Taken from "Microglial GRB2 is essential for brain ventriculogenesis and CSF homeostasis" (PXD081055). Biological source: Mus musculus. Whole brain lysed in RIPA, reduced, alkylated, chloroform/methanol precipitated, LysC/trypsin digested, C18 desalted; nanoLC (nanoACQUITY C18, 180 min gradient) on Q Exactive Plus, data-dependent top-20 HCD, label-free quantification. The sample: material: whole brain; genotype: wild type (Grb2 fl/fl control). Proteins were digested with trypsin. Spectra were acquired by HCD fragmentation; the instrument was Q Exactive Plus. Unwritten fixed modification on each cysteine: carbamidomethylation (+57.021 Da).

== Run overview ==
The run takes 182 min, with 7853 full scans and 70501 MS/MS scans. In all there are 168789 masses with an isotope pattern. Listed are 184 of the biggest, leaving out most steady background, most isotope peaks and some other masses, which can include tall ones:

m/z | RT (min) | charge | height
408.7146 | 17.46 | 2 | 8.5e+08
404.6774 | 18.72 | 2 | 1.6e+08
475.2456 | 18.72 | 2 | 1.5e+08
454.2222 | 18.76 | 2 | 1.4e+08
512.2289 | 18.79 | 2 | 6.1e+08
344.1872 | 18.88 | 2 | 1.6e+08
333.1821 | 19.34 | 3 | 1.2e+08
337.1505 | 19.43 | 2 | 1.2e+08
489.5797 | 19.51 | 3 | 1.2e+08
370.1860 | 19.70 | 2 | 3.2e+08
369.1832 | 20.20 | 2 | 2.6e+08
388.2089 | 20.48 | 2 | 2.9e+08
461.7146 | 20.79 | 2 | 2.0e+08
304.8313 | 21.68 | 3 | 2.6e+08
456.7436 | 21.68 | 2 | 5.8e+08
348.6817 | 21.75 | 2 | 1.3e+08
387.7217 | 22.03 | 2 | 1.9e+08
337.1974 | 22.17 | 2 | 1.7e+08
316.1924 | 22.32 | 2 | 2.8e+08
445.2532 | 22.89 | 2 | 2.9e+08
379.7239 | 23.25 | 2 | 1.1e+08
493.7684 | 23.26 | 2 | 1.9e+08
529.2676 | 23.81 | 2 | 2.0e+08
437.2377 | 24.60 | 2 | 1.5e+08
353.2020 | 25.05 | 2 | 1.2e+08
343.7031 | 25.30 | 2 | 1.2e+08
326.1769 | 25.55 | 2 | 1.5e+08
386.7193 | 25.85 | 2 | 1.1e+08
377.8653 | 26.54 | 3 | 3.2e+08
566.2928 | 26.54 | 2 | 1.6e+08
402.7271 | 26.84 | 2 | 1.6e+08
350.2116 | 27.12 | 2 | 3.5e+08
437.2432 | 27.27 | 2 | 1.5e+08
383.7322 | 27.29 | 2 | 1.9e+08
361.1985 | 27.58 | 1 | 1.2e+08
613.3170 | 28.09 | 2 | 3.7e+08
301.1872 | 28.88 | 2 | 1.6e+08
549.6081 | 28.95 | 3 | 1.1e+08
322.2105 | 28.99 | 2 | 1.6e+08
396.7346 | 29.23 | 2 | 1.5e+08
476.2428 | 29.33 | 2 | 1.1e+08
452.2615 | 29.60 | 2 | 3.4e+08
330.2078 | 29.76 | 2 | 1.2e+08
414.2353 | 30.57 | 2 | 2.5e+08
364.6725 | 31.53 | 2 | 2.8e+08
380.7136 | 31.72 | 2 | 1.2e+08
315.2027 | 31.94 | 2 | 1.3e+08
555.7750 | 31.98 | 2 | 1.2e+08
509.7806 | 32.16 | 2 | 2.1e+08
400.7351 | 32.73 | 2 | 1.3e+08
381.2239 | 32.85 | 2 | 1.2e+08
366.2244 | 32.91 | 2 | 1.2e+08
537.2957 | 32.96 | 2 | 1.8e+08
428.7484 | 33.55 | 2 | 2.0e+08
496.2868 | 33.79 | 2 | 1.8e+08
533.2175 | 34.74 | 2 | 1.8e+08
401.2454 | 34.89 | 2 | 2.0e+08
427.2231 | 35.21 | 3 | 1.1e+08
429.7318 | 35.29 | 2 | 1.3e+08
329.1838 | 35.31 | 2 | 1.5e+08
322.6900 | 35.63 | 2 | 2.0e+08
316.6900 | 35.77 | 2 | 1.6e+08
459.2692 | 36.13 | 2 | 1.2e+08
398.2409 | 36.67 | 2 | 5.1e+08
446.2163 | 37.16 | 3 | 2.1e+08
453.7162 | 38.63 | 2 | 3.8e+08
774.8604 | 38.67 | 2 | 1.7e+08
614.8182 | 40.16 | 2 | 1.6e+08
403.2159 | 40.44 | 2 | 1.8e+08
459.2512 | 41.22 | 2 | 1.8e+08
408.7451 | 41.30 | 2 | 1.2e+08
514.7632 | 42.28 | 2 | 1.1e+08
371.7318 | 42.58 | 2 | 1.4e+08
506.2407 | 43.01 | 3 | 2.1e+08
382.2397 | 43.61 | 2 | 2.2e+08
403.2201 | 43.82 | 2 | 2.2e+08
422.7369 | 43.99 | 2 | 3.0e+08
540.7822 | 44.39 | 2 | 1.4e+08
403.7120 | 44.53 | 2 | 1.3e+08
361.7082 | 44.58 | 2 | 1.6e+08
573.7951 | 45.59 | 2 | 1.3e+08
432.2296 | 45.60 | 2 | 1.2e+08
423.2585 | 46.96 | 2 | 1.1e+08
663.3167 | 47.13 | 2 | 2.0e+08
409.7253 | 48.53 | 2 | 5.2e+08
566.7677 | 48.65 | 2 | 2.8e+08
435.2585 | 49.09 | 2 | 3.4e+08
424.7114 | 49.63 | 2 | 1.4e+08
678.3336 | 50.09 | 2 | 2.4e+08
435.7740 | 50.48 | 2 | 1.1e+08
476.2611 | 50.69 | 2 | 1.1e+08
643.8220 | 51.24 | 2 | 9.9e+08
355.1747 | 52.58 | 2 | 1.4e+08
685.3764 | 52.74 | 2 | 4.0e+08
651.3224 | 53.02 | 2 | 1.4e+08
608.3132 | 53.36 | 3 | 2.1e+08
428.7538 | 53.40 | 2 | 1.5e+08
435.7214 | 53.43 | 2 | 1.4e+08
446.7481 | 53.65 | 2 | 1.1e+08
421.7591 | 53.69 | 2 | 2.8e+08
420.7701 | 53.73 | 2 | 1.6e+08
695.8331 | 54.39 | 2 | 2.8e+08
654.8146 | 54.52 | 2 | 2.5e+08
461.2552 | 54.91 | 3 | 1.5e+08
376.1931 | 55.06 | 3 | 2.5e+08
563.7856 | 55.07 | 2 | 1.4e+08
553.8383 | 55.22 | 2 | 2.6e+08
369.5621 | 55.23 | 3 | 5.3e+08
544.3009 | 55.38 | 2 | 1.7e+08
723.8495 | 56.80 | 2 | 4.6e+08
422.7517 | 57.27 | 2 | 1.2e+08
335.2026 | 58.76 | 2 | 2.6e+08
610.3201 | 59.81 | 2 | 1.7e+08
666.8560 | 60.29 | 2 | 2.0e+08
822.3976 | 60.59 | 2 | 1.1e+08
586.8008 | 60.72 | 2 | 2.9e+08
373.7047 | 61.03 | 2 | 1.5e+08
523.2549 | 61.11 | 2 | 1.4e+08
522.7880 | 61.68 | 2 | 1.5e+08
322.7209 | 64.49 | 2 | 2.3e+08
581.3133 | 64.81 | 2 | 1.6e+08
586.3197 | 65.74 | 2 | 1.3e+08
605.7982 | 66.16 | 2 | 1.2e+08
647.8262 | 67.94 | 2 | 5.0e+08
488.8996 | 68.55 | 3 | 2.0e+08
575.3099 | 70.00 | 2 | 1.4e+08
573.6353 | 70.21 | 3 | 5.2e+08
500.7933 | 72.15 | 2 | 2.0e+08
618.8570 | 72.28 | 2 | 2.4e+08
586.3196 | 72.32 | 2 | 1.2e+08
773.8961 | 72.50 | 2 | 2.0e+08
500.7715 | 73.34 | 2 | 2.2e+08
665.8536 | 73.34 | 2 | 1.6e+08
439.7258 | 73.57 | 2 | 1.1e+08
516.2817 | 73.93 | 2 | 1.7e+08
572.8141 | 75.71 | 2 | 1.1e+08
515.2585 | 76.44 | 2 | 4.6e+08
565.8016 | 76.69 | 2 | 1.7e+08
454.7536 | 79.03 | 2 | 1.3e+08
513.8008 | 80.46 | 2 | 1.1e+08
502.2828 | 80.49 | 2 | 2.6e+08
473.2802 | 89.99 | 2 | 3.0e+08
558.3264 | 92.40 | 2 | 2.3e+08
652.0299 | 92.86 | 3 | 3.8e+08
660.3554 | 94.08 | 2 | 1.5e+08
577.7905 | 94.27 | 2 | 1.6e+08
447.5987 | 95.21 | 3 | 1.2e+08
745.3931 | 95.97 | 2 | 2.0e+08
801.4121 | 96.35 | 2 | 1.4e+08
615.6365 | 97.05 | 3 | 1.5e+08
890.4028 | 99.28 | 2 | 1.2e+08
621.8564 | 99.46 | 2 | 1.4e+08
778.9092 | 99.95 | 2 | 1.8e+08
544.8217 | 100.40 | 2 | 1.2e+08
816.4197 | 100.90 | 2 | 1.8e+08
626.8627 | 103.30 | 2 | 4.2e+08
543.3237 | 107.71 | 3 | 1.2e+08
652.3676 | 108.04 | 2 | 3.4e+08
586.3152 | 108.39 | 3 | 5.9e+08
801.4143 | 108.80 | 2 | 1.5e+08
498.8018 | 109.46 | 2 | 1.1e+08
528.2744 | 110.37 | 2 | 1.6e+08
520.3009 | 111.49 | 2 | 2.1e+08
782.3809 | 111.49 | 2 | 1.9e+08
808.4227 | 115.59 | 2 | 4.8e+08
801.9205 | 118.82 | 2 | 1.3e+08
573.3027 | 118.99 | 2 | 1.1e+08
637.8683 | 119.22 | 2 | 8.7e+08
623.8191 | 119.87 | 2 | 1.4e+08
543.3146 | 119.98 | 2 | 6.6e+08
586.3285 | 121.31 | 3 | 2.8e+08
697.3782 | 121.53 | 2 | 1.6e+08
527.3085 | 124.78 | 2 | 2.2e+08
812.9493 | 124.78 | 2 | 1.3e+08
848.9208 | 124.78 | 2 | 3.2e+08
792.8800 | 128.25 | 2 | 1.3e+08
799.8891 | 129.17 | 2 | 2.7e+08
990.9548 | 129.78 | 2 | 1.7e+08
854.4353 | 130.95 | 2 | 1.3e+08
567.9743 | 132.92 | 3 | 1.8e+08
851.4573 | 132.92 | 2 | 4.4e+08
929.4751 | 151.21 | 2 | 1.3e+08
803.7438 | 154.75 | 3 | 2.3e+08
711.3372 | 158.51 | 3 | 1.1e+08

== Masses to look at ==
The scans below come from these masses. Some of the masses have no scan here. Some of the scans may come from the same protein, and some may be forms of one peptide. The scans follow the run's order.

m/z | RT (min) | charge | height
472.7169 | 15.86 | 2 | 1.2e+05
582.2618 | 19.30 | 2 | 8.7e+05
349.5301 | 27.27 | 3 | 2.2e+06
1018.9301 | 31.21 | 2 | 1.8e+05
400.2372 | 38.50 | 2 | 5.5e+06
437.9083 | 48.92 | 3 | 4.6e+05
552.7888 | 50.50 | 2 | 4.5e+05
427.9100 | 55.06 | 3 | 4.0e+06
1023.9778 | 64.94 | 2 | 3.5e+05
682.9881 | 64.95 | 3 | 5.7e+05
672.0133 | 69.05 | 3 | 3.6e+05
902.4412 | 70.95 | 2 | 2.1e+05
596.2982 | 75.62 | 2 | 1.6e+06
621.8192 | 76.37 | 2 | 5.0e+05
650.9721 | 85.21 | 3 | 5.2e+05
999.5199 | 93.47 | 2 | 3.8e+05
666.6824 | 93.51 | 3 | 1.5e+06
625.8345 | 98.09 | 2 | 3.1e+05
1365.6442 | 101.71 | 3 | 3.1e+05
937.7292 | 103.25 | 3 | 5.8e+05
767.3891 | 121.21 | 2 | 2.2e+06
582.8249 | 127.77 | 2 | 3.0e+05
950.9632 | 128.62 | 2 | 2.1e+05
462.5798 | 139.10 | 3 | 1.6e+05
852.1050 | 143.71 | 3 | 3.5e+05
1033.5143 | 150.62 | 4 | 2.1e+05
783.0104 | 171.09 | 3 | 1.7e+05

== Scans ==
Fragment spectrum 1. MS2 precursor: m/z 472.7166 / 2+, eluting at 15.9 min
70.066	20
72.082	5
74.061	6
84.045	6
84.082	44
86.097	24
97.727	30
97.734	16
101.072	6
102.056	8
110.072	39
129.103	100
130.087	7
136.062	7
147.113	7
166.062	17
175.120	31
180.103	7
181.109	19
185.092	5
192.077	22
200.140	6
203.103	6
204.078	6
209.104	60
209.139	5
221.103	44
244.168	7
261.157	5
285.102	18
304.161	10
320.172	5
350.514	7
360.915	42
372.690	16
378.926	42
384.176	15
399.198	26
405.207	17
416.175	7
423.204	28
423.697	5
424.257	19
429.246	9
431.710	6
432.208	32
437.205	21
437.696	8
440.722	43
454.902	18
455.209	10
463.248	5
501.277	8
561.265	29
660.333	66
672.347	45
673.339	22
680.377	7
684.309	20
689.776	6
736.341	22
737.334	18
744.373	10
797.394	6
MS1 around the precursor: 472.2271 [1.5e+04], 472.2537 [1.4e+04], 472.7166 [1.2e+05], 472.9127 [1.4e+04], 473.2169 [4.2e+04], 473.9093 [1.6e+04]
Best candidate: M[Oxidation]HVEQER
Posterior probability: 0.99
From: Scaffold attachment factor B1 (Safb, D3YXK2)
Peak assignments:
175.120 y1
304.161 y2
561.265 y4
660.333 y5
797.394 y6
399.198 y6++
285.102 b2
221.103 b2-CH4SO
320.172 b3-CH4SO
440.722 precursor-CH4SO++
72.082 Imm-V
84.045 Imm-E-H2O
101.072 Imm-Q
102.056 Imm-E
110.072 Imm-H

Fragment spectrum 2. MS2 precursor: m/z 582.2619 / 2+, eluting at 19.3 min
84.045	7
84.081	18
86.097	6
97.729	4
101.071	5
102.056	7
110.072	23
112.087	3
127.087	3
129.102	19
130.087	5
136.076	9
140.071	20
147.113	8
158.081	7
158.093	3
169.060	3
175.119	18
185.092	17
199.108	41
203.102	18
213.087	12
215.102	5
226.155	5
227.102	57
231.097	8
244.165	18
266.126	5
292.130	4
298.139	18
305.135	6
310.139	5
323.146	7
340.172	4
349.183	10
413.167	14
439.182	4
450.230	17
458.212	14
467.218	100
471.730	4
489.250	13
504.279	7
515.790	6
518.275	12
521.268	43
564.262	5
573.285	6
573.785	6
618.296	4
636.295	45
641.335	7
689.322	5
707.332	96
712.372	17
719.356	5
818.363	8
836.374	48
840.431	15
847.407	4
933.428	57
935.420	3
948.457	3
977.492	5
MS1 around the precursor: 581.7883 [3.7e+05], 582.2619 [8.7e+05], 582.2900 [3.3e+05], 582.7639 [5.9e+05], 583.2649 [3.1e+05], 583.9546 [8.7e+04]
Best candidate: ETPEADATSSR
Posterior probability: 0.99
From: C-Jun-amino-terminal kinase-interacting protein 3 (Mapk8ip3, Q9ESN9)
Peak assignments:
175.119 y1
349.183 y3
450.230 y4
521.268 y5
636.295 y6
707.332 y7
836.374 y8
933.428 y9
467.218 y9++
231.097 b2
158.093 y1-NH3
689.322 y7-H2O
818.363 y8-H2O
458.212 y9-H2O++
213.087 b2-H2O
310.139 b3-H2O
439.182 b4-H2O
102.056 a1
203.102 a2
199.108 internal-TP
227.102 internal-PE
298.139 internal-PEA
413.167 internal-PEAD
84.045 Imm-E-H2O
112.087 Imm-R-NH3

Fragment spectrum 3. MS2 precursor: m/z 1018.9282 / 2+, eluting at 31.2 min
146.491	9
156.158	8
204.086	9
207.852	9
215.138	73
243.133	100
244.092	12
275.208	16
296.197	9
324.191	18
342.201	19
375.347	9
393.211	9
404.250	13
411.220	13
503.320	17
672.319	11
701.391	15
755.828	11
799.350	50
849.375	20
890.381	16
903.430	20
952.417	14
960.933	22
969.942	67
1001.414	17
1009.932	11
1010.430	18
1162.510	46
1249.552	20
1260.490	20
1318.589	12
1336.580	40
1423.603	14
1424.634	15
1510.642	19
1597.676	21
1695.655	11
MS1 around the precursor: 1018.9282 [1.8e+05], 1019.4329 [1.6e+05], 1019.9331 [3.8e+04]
Best candidate: ELVSSSSSGSDSDS[Phospho]EVEKK
Posterior probability: 0.65
Next best: ELVSSSSSGSDS[Phospho]DSEVEKK (confidence 0.30)
Positional isomers that this scan does not fully resolve.
From: Activated RNA polymerase II transcriptional coactivator p15 (Sub1, P11031)
Peak assignments, assuming the first:
275.208 y2
404.250 y3
503.320 y4
799.350 y6
1001.414 y8
1260.490 y11
1695.655 y16
243.133 b2
342.201 b3
701.391 y6-H3PO4
903.430 y8-H3PO4
1162.510 y11-H3PO4
1249.552 y12-H3PO4
1336.580 y13-H3PO4
1423.603 y14-H3PO4
1510.642 y15-H3PO4
755.828 y15-H3PO4++
1597.676 y16-H3PO4
324.191 b3-H2O
411.220 b4-H2O
672.319 b7-H2O
215.138 a2
969.942 precursor-H3PO4++
1009.932 precursor-H2O++
1010.430 precursor-NH3++

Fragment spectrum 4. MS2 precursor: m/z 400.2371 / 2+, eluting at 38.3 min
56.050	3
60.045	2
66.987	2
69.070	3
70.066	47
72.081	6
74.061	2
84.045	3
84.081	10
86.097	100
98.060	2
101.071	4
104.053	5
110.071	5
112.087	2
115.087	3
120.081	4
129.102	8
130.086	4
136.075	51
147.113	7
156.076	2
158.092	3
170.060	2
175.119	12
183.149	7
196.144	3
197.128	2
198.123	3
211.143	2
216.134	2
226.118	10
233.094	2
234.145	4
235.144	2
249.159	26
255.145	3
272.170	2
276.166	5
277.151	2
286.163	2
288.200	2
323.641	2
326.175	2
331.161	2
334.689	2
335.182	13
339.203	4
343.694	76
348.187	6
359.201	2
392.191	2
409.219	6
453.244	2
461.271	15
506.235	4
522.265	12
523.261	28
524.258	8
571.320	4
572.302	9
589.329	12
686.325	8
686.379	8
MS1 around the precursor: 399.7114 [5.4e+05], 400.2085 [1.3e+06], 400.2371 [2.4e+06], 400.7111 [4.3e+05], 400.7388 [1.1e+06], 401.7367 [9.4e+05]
Best candidate: LPQLNSK
Posterior probability: 0.98
From: Phytanoyl-CoA hydroxylase-interacting protein-like (Phyhipl, Q8BGT8) (or a close relative)
Peak assignments:
147.113 y1
234.145 y2
348.187 y3
461.271 y4
589.329 y5
686.379 y6
343.694 y6++
211.143 b2
339.203 b3
129.102 y1-H2O
130.086 y1-NH3
216.134 y2-H2O
331.161 y3-NH3
571.320 y5-H2O
572.302 y5-NH3
286.163 y5-H2O++
334.689 y6-H2O++
335.182 y6-NH3++
183.149 a2
198.123 internal-PQ-CO
226.118 internal-PQ
453.244 internal-PQLN
60.045 Imm-S
70.066 Imm-P
84.045 Imm-Q-NH3
84.081 Imm-K-NH3
86.097 Imm-L/I
101.071 Imm-Q

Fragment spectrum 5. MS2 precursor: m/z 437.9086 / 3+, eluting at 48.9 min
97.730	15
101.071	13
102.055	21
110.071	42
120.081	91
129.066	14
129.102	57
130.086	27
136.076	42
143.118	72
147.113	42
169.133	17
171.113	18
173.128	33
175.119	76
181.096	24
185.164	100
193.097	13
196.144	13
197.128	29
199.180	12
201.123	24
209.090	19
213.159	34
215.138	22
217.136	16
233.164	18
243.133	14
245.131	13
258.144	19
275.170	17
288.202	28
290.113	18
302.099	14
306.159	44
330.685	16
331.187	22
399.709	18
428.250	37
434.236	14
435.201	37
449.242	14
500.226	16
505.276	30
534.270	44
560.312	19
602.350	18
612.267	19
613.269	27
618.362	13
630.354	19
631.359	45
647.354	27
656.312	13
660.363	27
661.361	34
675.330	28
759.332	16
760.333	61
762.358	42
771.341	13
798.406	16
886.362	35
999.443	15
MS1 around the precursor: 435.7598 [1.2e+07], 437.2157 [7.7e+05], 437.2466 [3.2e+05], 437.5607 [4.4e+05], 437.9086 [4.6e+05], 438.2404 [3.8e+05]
Best candidate: AVLMVHDTVAQK
Posterior probability: 0.99
From: MAGUK p55 subfamily member 3 (Mpp3, O88910)
Peak assignments:
147.113 y1
275.170 y2
798.406 y7
399.709 y7++
449.242 y8++
171.113 b2
129.102 y1-H2O
130.086 y1-NH3
258.144 y2-NH3
428.250 y4-NH3
143.118 a2
101.071 Imm-Q
110.071 Imm-H

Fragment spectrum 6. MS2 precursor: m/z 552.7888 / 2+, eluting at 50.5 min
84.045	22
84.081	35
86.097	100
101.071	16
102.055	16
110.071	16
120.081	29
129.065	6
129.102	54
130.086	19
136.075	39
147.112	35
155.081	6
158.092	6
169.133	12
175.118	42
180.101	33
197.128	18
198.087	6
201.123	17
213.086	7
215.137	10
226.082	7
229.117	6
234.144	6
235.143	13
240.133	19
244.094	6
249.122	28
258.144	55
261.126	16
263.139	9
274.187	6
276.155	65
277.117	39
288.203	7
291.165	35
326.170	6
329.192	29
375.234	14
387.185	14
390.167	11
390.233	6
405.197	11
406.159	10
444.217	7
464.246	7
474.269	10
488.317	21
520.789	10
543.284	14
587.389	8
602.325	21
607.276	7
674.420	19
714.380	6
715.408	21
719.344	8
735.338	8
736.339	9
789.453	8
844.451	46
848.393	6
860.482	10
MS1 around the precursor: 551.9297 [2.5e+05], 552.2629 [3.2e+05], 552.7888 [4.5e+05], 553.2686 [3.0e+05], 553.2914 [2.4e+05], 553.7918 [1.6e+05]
Best candidate: LM[Oxidation]ELQEAVR
Posterior probability: 0.99
From: C-Jun-amino-terminal kinase-interacting protein 3 (Mapk8ip3, Q9ESN9) (or a close relative)
Peak assignments:
175.118 y1
274.187 y2
474.269 y4
602.325 y5
715.408 y6
844.451 y7
261.126 b2
390.167 b3
158.092 y1-NH3
197.128 b2-CH4SO
326.170 b3-CH4SO
520.789 precursor-CH4SO++
84.045 Imm-E-H2O
86.097 Imm-L/I
101.071 Imm-Q
102.055 Imm-E

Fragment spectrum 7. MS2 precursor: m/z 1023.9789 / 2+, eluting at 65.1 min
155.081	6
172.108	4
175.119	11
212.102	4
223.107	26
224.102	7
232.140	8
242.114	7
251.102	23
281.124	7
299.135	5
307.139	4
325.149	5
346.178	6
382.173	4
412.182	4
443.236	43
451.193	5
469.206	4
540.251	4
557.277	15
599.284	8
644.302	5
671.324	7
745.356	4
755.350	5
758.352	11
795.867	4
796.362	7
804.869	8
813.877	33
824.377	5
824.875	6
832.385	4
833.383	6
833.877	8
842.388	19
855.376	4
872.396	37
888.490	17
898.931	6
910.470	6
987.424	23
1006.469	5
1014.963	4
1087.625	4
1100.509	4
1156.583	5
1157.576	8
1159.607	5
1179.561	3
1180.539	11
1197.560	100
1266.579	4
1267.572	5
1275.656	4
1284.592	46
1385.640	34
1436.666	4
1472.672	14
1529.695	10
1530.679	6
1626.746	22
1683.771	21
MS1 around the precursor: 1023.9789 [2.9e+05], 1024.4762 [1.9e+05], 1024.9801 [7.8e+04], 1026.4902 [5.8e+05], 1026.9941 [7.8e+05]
Best candidate: SYLGPGSTSPLDNSNNPNGR
Posterior probability: 0.99
From: Sodium-dependent neutral amino acid transporter SLC6A17 (Slc6a17, Q8BJI1)
Peak assignments:
175.119 y1
232.140 y2
443.236 y4
557.277 y5
671.324 y6
758.352 y7
872.396 y8
987.424 y9
1100.509 y10
1197.560 y11
599.284 y11++
1284.592 y12
1385.640 y13
1472.672 y14
1529.695 y15
1626.746 y16
813.877 y16++
1683.771 y17
842.388 y17++
898.931 y18++
251.102 b2
540.251 y5-NH3
855.376 y8-NH3
1180.539 y11-NH3
1266.579 y12-H2O
1267.572 y12-NH3
804.869 y16-H2O++
833.383 y17-H2O++
833.877 y17-NH3++
644.302 b7-H2O
745.356 b8-H2O
832.385 b9-H2O
223.107 a2
1014.963 precursor-H2O++
155.081 internal-GP
212.102 internal-NP
224.102 internal-PGS-H2O
242.114 internal-PGS
299.135 internal-GPGS

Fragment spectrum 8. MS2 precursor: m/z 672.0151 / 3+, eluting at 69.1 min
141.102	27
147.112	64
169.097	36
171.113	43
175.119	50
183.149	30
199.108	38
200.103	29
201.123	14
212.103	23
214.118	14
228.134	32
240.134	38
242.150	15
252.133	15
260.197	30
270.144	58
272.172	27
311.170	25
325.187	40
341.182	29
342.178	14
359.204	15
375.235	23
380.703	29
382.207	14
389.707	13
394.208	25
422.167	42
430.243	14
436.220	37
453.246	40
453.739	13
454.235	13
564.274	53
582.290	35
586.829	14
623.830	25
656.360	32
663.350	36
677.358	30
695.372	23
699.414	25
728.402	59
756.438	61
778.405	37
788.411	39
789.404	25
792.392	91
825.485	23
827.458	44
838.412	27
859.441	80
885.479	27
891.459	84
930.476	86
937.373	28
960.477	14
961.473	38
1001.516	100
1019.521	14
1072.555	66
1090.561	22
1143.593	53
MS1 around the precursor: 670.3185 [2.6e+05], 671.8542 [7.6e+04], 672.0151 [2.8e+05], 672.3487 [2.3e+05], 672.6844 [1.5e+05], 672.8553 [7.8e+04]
Best candidate: EPVQQLTQAQVEQM[Oxidation]QLK
Posterior probability: 0.99
From: Spermidine synthase (Srm, Q64674)
Peak assignments:
147.112 y1
260.197 y2
663.350 y5
792.392 y6
891.459 y7
1019.521 y8
1090.561 y9
454.235 b4
582.290 b5
695.372 b6
827.458 y7-CH4SO
1001.516 y8-H2O
1072.555 y9-H2O
436.220 b4-H2O
564.274 b5-H2O
677.358 b6-H2O
778.405 b7-H2O
199.108 a2
325.187 internal-PVQ
453.246 internal-PVQQ

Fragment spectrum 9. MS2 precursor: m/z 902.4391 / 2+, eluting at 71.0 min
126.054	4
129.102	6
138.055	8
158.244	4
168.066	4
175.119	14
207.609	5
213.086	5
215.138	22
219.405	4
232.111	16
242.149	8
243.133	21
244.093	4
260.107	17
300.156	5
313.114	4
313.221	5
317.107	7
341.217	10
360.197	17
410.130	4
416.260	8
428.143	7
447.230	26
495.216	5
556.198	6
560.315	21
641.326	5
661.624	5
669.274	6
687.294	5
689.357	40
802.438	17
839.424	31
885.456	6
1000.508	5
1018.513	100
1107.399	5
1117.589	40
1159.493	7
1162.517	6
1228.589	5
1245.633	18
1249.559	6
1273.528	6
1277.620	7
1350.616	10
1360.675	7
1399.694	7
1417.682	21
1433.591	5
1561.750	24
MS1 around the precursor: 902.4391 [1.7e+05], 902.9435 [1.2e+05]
Best candidate: IEGSGDQVDTLELSGGAR
Posterior probability: 0.99
From: Dynamin-2 (Dnm2, P39054)
Peak assignments:
175.119 y1
360.197 y4
447.230 y5
560.315 y6
689.357 y7
802.438 y8
1018.513 y10
1117.589 y11
1245.633 y12
1360.675 y13
1417.682 y14
1561.750 y16
243.133 b2
300.156 b3
687.294 b7
1000.508 y10-H2O
1399.694 y14-H2O
669.274 b7-H2O
215.138 a2
244.093 internal-DQ
317.107 internal-GSGD

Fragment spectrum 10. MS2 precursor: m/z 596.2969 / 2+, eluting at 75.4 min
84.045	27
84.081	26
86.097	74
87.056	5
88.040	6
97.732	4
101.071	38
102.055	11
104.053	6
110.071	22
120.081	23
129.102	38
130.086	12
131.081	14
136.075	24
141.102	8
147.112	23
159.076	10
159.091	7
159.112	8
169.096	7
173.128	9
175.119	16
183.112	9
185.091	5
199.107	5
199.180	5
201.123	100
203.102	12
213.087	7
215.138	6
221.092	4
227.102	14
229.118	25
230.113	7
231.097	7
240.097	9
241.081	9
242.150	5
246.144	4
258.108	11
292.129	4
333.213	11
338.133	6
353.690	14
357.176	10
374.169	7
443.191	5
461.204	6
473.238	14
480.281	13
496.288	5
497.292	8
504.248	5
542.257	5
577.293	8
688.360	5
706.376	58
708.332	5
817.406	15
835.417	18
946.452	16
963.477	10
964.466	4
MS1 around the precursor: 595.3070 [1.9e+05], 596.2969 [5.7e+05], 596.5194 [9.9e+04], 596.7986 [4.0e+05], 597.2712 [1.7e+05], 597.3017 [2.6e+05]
Best candidate: DLQEPEFSVK
Posterior probability: 0.99
From: Histamine N-methyltransferase (Hnmt, Q91VF2)
Peak assignments:
147.112 y1
333.213 y3
480.281 y4
706.376 y6
353.690 y6++
835.417 y7
963.477 y8
229.118 b2
357.176 b3
129.102 y1-H2O
130.086 y1-NH3
688.360 y6-H2O
817.406 y7-H2O
946.452 y8-NH3
473.238 y8-H2O++
88.040 a1
201.123 a2
199.107 internal-EP-CO
227.102 internal-EP
230.113 internal-QE-CO
240.097 internal-QE-H2O
242.150 internal-LQ
258.108 internal-QE
374.169 internal-PEF
461.204 internal-PEFS
84.045 Imm-E-H2O
84.081 Imm-K-NH3
86.097 Imm-L/I
101.071 Imm-Q
102.055 Imm-E
120.081 Imm-F

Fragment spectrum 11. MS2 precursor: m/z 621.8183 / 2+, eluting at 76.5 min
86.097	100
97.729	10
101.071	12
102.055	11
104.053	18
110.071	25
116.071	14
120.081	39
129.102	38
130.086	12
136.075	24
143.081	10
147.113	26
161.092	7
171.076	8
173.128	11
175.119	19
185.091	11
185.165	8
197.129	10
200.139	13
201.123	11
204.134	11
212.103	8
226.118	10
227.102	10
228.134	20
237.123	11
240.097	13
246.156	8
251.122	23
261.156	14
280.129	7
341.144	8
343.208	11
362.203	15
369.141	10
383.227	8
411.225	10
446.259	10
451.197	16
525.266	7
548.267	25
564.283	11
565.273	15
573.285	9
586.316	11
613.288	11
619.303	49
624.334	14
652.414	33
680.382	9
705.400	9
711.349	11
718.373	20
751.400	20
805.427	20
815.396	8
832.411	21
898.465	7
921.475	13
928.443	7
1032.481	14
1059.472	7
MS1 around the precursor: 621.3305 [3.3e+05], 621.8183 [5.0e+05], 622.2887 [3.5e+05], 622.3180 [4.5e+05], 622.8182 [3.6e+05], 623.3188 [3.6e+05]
Best candidate: [Gln->pyro-Glu]-QSVLNVAGETGGK
Posterior probability: 0.99
From: Sodium-dependent neutral amino acid transporter SLC6A17 (Slc6a17, Q8BJI1)
Peak assignments:
147.113 y1
204.134 y2
261.156 y3
362.203 y4
548.267 y6
619.303 y7
718.373 y8
832.411 y9
411.225 b4
525.266 b5
624.334 b6
129.102 y1-H2O
130.086 y1-NH3
815.396 y9-NH3
280.129 b3-H2O
171.076 a2
383.227 a4
228.134 internal-VAG
86.097 Imm-L/I
101.071 Imm-Q
102.055 Imm-E

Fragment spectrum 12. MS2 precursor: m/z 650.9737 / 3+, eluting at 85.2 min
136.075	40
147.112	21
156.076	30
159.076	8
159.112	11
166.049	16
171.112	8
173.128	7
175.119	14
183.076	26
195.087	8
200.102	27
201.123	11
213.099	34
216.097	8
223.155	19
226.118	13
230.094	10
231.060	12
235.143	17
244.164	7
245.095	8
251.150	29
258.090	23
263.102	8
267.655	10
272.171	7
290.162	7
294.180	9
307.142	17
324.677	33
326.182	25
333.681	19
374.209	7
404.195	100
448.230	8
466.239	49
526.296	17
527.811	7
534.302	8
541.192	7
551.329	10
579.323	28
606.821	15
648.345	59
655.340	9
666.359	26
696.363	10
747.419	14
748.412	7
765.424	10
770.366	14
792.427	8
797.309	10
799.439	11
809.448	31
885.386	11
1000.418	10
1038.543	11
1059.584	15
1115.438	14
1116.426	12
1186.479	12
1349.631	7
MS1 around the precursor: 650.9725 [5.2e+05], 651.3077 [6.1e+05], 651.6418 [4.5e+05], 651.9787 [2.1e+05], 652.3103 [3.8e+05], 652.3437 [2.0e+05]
Best candidate: HISQISVADDDDESLLGH
Posterior probability: 0.99
From: Adenosine 5'-monophosphoramidase HINT1 (Hint1, P70349)
Peak assignments:
156.076 y1
213.099 y2
326.182 y3
526.296 y5
655.340 y6
770.366 y7
885.386 y8
1000.418 y9
1115.438 y10
1186.479 y11
251.150 b2
466.239 b4
579.323 b5
290.162 b5++
666.359 b6
333.681 b6++
765.424 b7
195.087 y2-H2O
448.230 b4-H2O
648.345 b6-H2O
324.677 b6-H2O++
747.419 b7-H2O
374.209 b7-H2O++
223.155 a2
551.329 a5
171.112 internal-VA
173.128 internal-IS-CO
201.123 internal-IS
216.097 internal-SQ
231.060 internal-DD

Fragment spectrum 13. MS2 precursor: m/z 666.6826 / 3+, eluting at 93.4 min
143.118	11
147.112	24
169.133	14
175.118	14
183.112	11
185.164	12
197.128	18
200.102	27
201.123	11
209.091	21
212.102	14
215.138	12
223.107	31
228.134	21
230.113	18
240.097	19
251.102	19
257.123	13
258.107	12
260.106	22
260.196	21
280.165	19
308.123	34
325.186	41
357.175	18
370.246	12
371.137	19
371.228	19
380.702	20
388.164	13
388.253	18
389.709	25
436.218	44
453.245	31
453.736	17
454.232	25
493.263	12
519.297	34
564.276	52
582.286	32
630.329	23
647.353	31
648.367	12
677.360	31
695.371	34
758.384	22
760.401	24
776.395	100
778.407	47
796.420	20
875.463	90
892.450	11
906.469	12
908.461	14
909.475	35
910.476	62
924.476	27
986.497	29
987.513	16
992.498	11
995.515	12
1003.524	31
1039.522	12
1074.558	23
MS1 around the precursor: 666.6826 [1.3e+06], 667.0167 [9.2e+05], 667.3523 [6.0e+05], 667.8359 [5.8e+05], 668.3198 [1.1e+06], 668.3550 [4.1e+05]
Compared with scan 8, this peptide measures about 16.00 Da lighter. Shared peaks include scan 8's b4, b5, b6, y1 and y2. Moved by the same mass: scan 8's y5 to 647.353, y6 to 776.395, y7 to 875.463, y8 to 1003.524, y9 to 1074.558.
Best candidate: EPVQQLTQAQVEQMQLK
Posterior probability: 0.99
From: Spermidine synthase (Srm, Q64674)
Peak assignments:
147.112 y1
260.196 y2
388.253 y3
519.297 y4
647.353 y5
776.395 y6
875.463 y7
1003.524 y8
1074.558 y9
454.232 b4
582.286 b5
695.371 b6
796.420 b7
924.476 b8
995.515 b9
370.246 y3-H2O
371.228 y3-NH3
630.329 y5-NH3
758.384 y6-H2O
986.497 y8-NH3
493.263 y8-H2O++
209.091 b2-H2O
436.218 b4-H2O
564.276 b5-H2O
677.360 b6-H2O
778.407 b7-H2O
906.469 b8-H2O
169.133 internal-PV-CO
197.128 internal-PV
200.102 internal-QA
212.102 internal-TQ-H2O
215.138 internal-LT
228.134 internal-VQ
230.113 internal-TQ
240.097 internal-EQ-H2O
257.123 internal-QQ
258.107 internal-EQ
260.106 internal-QM
325.186 internal-PVQ
357.175 internal-QVE
388.164 internal-QMQ
453.245 internal-PVQQ

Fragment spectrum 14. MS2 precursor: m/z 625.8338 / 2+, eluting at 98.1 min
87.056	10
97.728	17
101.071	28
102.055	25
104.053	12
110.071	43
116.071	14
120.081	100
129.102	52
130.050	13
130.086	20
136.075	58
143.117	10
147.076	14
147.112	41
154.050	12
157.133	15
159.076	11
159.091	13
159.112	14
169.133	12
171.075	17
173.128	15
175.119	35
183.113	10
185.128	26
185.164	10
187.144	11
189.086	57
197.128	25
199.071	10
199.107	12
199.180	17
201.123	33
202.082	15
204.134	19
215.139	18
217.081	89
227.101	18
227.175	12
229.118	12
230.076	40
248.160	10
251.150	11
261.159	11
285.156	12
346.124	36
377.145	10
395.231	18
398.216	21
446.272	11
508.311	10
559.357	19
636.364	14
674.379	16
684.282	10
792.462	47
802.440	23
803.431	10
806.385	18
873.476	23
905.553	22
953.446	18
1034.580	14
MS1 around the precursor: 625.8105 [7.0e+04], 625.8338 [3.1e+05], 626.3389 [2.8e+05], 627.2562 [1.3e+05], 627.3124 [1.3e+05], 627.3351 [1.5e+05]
Best candidate: SEEIGVQIFTK
Posterior probability: 0.99
From: Transforming growth factor-beta receptor-associated protein 1 (Tgfbrap1, Q3UR70)
Peak assignments:
147.112 y1
248.160 y2
395.231 y3
508.311 y4
636.364 y5
792.462 y7
905.553 y8
1034.580 y9
217.081 b2
346.124 b3
129.102 y1-H2O
130.086 y1-NH3
199.071 b2-H2O
189.086 a2
285.156 internal-GVQ
101.071 Imm-Q
102.055 Imm-E
120.081 Imm-F

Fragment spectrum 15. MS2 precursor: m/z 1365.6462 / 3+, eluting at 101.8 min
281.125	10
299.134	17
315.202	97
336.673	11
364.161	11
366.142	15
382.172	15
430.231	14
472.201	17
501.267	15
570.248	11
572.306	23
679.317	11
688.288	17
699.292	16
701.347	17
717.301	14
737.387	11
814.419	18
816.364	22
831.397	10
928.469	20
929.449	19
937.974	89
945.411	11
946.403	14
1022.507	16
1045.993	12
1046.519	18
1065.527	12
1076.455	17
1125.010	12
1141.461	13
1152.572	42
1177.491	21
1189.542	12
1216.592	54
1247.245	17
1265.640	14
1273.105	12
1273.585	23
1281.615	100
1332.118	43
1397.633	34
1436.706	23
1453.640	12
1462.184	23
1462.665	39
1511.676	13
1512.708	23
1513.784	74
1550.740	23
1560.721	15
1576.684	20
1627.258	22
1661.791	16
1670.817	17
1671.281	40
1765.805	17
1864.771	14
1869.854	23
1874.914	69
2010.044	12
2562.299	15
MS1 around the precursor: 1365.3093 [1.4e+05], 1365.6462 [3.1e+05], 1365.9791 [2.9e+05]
Best candidate: IELPNSTSTEVEMTPSSEASEPVQNGNLSHNIEAADAPK as its M+1 isotope
Posterior probability: 0.98
From: Sodium/potassium/calcium exchanger 2 (Slc24a2, Q8BUN9)
Peak assignments:
315.202 y3
430.231 y4
501.267 y5
572.306 y6
701.347 y7
814.419 y8
928.469 y9
1065.527 y10
1152.572 y11
1265.640 y12
1436.706 y14
1550.740 y15
1874.914 y18
937.974 y18++
1045.993 y20++
1189.542 y23++
1281.615 y25++
1332.118 y26++
1397.633 y27++
1462.184 y28++
1869.854 y36++
1661.791 y16-NH3
831.397 y16-NH3++
929.449 y18-NH3++
1273.105 y25-NH3++
1453.640 y28-NH3++
737.387 b7-H2O
281.125 internal-PNS-H2O
299.134 internal-PNS
472.201 internal-PSSEA

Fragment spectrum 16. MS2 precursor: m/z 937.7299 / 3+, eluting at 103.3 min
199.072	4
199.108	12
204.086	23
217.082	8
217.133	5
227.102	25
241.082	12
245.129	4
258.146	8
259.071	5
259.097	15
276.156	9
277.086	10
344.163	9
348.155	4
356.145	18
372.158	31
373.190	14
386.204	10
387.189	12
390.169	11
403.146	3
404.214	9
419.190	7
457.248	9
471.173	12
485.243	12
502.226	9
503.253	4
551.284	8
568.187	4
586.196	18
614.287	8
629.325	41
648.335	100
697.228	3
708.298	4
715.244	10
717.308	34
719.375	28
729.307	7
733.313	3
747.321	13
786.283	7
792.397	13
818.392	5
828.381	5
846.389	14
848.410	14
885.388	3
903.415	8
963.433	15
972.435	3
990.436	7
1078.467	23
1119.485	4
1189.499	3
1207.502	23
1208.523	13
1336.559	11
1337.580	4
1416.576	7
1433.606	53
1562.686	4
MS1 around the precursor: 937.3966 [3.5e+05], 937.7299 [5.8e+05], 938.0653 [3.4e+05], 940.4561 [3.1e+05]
Best candidate: EM[Oxidation]LLEDVGSEEEPEEDDEAPFQEK as its M+1 isotope
Posterior probability: 0.99
From: Nuclear ubiquitous casein and cyclin-dependent kinase substrate 1 (Nucks1, Q80XU3)
Peak assignments:
276.156 y2
404.214 y3
551.284 y4
648.335 y5
719.375 y6
848.410 y7
963.433 y8
1078.467 y9
1207.502 y10
1336.559 y11
1433.606 y12
717.308 y12++
277.086 b2
390.169 b3
503.253 b4
747.321 b6
846.389 b7
903.415 b8
990.436 b9
1119.485 b10
258.146 y2-H2O
386.204 y3-H2O
387.189 y3-NH3
1189.499 y10-H2O
1416.576 y12-NH3
708.298 y12-H2O++
259.071 b2-H2O
372.158 b3-H2O
485.243 b4-H2O
614.287 b5-H2O
729.307 b6-H2O
828.381 b7-H2O
885.388 b8-H2O
972.435 b9-H2O
818.392 a7
199.072 internal-SE-H2O
199.108 internal-EP-CO
217.082 internal-SE
217.133 internal-PF-CO
227.102 internal-EP
245.129 internal-PF
356.145 internal-EEP
373.190 internal-PFQ
403.146 internal-GSEE
471.173 internal-PEED
502.226 internal-PFQE
586.196 internal-PEEDD
715.244 internal-PEEDDE

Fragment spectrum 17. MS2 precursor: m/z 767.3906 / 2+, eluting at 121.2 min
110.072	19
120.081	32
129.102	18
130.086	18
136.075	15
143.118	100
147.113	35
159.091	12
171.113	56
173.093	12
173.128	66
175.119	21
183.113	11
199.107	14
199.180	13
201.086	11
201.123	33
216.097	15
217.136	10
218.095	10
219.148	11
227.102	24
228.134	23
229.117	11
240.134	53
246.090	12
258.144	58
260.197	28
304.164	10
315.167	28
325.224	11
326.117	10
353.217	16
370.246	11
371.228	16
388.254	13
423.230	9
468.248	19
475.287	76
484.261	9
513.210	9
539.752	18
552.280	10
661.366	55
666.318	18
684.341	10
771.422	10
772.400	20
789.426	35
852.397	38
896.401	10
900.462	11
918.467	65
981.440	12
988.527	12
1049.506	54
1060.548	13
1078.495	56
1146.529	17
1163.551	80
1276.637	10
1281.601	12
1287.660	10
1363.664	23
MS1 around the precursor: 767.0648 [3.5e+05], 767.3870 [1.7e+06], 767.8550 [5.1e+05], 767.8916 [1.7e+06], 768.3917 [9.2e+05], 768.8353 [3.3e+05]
Best candidate: GISLNMEQWSQLK
Posterior probability: 0.99
From: Activated RNA polymerase II transcriptional coactivator p15 (Sub1, P11031)
Peak assignments:
147.113 y1
260.197 y2
388.254 y3
475.287 y4
661.366 y5
789.426 y6
918.467 y7
1049.506 y8
1163.551 y9
1276.637 y10
1363.664 y11
171.113 b2
258.144 b3
371.228 b4
1146.529 b10
129.102 y1-H2O
130.086 y1-NH3
370.246 y3-H2O
772.400 y6-NH3
900.462 y7-H2O
240.134 b3-H2O
353.217 b4-H2O
468.248 b5-NH3
143.118 a2
173.128 internal-IS-CO
183.113 internal-IS-H2O
201.123 internal-IS
216.097 internal-SQ
218.095 internal-NM-CO
228.134 internal-LN
246.090 internal-NM
315.167 internal-SLN
159.091 Imm-W

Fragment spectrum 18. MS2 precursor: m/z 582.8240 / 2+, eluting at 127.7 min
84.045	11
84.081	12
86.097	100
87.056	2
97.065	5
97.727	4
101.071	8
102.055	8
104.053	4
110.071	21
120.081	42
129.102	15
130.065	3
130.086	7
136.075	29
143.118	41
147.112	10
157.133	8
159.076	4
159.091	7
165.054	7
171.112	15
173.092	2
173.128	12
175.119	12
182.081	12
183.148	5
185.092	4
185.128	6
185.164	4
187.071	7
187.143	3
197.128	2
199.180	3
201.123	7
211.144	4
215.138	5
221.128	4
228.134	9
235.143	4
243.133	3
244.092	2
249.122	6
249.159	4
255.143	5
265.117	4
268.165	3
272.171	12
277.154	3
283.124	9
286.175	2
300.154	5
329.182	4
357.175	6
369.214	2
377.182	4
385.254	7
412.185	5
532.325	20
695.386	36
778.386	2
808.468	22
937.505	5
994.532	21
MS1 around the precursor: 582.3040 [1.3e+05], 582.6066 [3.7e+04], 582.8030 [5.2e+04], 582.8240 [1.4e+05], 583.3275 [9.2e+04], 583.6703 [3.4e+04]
Best candidate: GLGELYFLPR
Posterior probability: 0.99
From: Methionine--tRNA ligase, mitochondrial (Mars2, Q499X9)
Peak assignments:
175.119 y1
272.171 y2
385.254 y3
532.325 y4
695.386 y5
808.468 y6
937.505 y7
994.532 y8
171.112 b2
228.134 b3
357.175 b4
255.143 y2-NH3
143.118 a2
329.182 a4
159.076 internal-GE-CO
183.148 internal-LP-CO
187.071 internal-GE
211.144 internal-LP
215.138 internal-EL-CO
243.133 internal-EL
249.159 internal-LY-CO
277.154 internal-LY
300.154 internal-LGE
84.045 Imm-E-H2O
86.097 Imm-L/I
102.055 Imm-E
120.081 Imm-F
136.075 Imm-Y

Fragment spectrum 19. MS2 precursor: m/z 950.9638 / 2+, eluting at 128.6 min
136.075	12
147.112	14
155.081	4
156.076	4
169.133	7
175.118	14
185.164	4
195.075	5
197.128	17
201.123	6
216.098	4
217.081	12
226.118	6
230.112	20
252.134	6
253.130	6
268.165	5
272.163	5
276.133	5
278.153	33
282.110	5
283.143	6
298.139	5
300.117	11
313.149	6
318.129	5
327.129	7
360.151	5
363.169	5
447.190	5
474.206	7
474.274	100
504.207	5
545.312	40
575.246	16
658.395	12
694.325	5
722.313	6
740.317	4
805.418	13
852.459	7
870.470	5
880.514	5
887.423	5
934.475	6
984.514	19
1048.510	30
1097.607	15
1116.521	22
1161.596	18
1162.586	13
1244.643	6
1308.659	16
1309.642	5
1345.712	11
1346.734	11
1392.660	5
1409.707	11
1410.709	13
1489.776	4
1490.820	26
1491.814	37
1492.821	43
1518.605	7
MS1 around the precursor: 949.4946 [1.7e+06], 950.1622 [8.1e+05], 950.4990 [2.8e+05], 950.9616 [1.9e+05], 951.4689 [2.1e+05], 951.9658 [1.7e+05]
Best candidate: AGFSETFLNEM[Oxidation]IAPVMK
Posterior probability: 0.99
From: Prenylcysteine oxidase 1 (Pcyox1, Q9CQF9)
Peak assignments:
147.112 y1
278.153 y2
474.274 y4
545.312 y5
658.395 y6
805.418 y7
934.475 y8
1048.510 y9
1161.596 y10
1308.659 y11
1409.707 y12
276.133 b3
363.169 b4
740.317 b7
870.470 y8-CH4SO
984.514 y9-CH4SO
1345.712 y12-CH4SO
474.206 b5-H2O
575.246 b6-H2O
722.313 b7-H2O
169.133 internal-PV-CO
197.128 internal-PV
217.081 internal-SE
268.165 internal-APV
300.117 internal-SET-H2O
318.129 internal-SET
504.207 internal-LNEM[Oxidation]
1410.709 y12 13C

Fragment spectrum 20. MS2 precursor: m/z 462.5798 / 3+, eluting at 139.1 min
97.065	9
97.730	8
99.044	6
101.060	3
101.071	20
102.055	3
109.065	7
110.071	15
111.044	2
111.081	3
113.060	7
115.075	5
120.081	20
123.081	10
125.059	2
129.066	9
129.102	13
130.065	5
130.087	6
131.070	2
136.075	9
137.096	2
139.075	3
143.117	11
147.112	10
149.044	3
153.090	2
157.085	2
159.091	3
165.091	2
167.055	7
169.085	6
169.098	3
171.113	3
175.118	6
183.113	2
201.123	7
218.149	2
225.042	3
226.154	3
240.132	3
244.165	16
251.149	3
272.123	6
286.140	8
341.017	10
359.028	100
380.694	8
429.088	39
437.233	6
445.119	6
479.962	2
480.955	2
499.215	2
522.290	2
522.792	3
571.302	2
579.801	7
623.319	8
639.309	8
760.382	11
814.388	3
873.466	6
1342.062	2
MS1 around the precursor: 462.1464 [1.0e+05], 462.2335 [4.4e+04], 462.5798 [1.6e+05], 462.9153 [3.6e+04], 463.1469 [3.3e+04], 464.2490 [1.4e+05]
Best candidate: GAVDGILHMFTPK
Posterior probability: 0.99
From: Sodium-dependent neutral amino acid transporter SLC6A17 (Slc6a17, Q8BJI1)
Peak assignments:
147.112 y1
244.165 y2
623.319 y5
760.382 y6
380.694 y6++
873.466 y7
437.233 y7++
522.290 y9++
579.801 y10++
129.066 b2
129.102 y1-H2O
130.087 y1-NH3
226.154 y2-H2O
101.071 a2
272.123 internal-VDG
286.140 internal-AVD
110.071 Imm-H
120.081 Imm-F

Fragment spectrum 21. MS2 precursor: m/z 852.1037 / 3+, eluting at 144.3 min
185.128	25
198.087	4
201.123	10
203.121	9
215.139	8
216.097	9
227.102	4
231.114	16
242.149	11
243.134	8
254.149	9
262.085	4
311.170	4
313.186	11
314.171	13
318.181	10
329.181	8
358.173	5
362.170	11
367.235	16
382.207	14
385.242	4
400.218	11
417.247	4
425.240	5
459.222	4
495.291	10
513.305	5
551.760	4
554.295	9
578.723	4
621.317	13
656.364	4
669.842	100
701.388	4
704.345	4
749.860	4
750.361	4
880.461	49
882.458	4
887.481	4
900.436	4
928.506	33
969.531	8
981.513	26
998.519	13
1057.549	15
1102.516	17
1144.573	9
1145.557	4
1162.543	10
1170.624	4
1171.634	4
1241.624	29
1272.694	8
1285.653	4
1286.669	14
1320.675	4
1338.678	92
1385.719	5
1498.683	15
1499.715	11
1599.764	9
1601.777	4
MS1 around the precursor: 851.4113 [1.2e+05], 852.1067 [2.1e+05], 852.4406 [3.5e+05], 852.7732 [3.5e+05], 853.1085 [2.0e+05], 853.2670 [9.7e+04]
Best candidate: ALQSLLESLTCPPYTPTQHLER
Posterior probability: 0.99
From: CYFIP-related Rac1 interactor A (Cyria, Q8BHZ0)
Peak assignments:
417.247 y3
880.461 y7
981.513 y8
1144.573 y9
1241.624 y10
621.317 y10++
1338.678 y11
669.842 y11++
749.860 y12++
1599.764 y13
900.436 y15++
185.128 b2
313.186 b3
400.218 b4
513.305 b5
1320.675 y11-H2O
382.207 b4-H2O
495.291 b5-H2O
198.087 internal-QS-H2O
201.123 internal-SL
215.139 internal-LT
216.097 internal-QS
242.149 internal-LQ
243.134 internal-LE
262.085 internal-TC
311.170 internal-LQS-H2O
329.181 internal-LQS
358.173 internal-PPY
362.170 internal-PYT
459.222 internal-PPYT
750.361 y12++ 13C

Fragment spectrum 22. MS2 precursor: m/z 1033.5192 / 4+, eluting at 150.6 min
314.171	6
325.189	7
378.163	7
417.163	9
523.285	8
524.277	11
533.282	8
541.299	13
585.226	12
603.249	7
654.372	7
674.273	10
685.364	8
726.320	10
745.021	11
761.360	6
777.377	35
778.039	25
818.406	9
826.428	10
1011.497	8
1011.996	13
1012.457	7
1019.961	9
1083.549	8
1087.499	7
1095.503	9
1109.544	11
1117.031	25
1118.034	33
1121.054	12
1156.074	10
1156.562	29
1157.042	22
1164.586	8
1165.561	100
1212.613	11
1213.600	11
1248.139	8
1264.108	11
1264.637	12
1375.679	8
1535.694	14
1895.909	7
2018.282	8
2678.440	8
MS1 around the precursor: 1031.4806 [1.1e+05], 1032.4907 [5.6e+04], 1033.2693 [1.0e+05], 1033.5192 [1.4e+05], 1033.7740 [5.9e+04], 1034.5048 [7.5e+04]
Best candidate: EALNIIGDISTSTVSTPVPPPVDDTWLQNTSGHSPTPQR as its M+3 isotope
Posterior probability: 0.60
From: Dynamin-2 (Dnm2, P39054), if the peptide is right
Peak assignments:
685.364 y6
1117.031 y20++
745.021 y20+++
1165.561 y21++
777.377 y21+++
314.171 b3
541.299 b5
654.372 b6
826.428 b8
1156.562 y21-H2O++
1157.042 y21-NH3++
523.285 b5-H2O
524.277 b5-NH3

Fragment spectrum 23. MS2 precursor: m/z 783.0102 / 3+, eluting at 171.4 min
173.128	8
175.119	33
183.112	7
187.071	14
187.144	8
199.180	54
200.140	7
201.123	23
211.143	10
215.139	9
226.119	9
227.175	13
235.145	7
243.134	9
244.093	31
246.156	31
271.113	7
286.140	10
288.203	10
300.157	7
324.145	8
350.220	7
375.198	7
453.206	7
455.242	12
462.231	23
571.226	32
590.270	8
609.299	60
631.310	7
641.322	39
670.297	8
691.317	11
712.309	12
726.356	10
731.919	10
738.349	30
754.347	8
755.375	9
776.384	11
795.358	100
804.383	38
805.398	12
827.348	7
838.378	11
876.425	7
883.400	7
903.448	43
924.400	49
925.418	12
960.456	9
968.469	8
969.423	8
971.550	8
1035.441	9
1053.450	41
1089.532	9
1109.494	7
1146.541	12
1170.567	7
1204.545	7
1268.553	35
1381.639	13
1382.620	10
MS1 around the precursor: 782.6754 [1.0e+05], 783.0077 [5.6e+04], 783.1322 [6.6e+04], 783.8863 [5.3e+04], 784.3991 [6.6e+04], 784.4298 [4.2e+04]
Best candidate: none found
Some peaks fit a peptide that may have been co-isolated: AFVHWYVGEGM[Oxidation]EEGEFSEAR/3 at m/z 782.67, with y1 175.119, y2 246.156, y3 375.198, b4 455.242, y4 462.231, y5 609.299, b5 641.322, y7 795.358, b6 804.383, b7 903.448, y8 924.400, y9 1053.450, b10 1146.541

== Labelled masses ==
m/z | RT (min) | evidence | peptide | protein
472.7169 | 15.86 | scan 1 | M[Oxidation]HVEQER | Safb
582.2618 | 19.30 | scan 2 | ETPEADATSSR | Mapk8ip3
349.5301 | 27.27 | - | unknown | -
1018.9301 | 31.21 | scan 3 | ELVSSSSSGSDSDS[Phospho]EVEKK (site uncertain) | Sub1
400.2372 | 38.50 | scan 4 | LPQLNSK | Phyhipl (or a close relative)
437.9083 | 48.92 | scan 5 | AVLMVHDTVAQK | Mpp3
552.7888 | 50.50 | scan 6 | LM[Oxidation]ELQEAVR | Mapk8ip3 (or a close relative)
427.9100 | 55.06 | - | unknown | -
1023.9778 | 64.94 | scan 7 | SYLGPGSTSPLDNSNNPNGR | Slc6a17
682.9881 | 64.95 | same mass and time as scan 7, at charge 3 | SYLGPGSTSPLDNSNNPNGR | Slc6a17
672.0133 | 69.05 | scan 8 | EPVQQLTQAQVEQM[Oxidation]QLK | Srm
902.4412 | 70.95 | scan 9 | IEGSGDQVDTLELSGGAR | Dnm2
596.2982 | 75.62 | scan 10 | DLQEPEFSVK | Hnmt
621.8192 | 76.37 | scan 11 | [Gln->pyro-Glu]-QSVLNVAGETGGK | Slc6a17
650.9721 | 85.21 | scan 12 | HISQISVADDDDESLLGH | Hint1
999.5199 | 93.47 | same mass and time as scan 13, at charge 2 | EPVQQLTQAQVEQMQLK | Srm
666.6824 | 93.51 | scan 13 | EPVQQLTQAQVEQMQLK | Srm
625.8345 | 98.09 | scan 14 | SEEIGVQIFTK | Tgfbrap1
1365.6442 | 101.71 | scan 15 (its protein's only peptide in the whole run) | IELPNSTSTEVEMTPSSEASEPVQNGNLSHNIEAADAPK as its M+1 isotope | Slc24a2 (rests on one peptide)
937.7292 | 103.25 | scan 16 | EM[Oxidation]LLEDVGSEEEPEEDDEAPFQEK as its M+1 isotope | Nucks1
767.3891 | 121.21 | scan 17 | GISLNMEQWSQLK | Sub1
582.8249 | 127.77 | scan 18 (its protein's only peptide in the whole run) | GLGELYFLPR | Mars2 (rests on one peptide)
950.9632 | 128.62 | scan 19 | AGFSETFLNEM[Oxidation]IAPVMK | Pcyox1
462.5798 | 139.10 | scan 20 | GAVDGILHMFTPK | Slc6a17
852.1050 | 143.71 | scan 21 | ALQSLLESLTCPPYTPTQHLER | Cyria
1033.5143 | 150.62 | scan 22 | EALNIIGDISTSTVSTPVPPPVDDTWLQNTSGHSPTPQR as its M+3 isotope (uncertain) | Dnm2, if the peptide is right
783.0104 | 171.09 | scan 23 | unknown | -

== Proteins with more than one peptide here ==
- Scans 2 and 6: 2 peptides of C-Jun-amino-terminal kinase-interacting protein 3 (Mapk8ip3, Q9ESN9). These scans cover residues 543-551 and 763-773 of its 1337 residues. 1 of the peptides could also come from a close relative.
- Scans 3 and 17: 2 peptides of Activated RNA polymerase II transcriptional coactivator p15 (Sub1, P11031). These scans cover residues 6-24 and 102-114 of its 127 residues.
- Scans 7, 11 and 20: 3 peptides of Sodium-dependent neutral amino acid transporter SLC6A17 (Slc6a17, Q8BJI1). These scans cover residues 35-47, 276-288 and 693-712 of its 727 residues.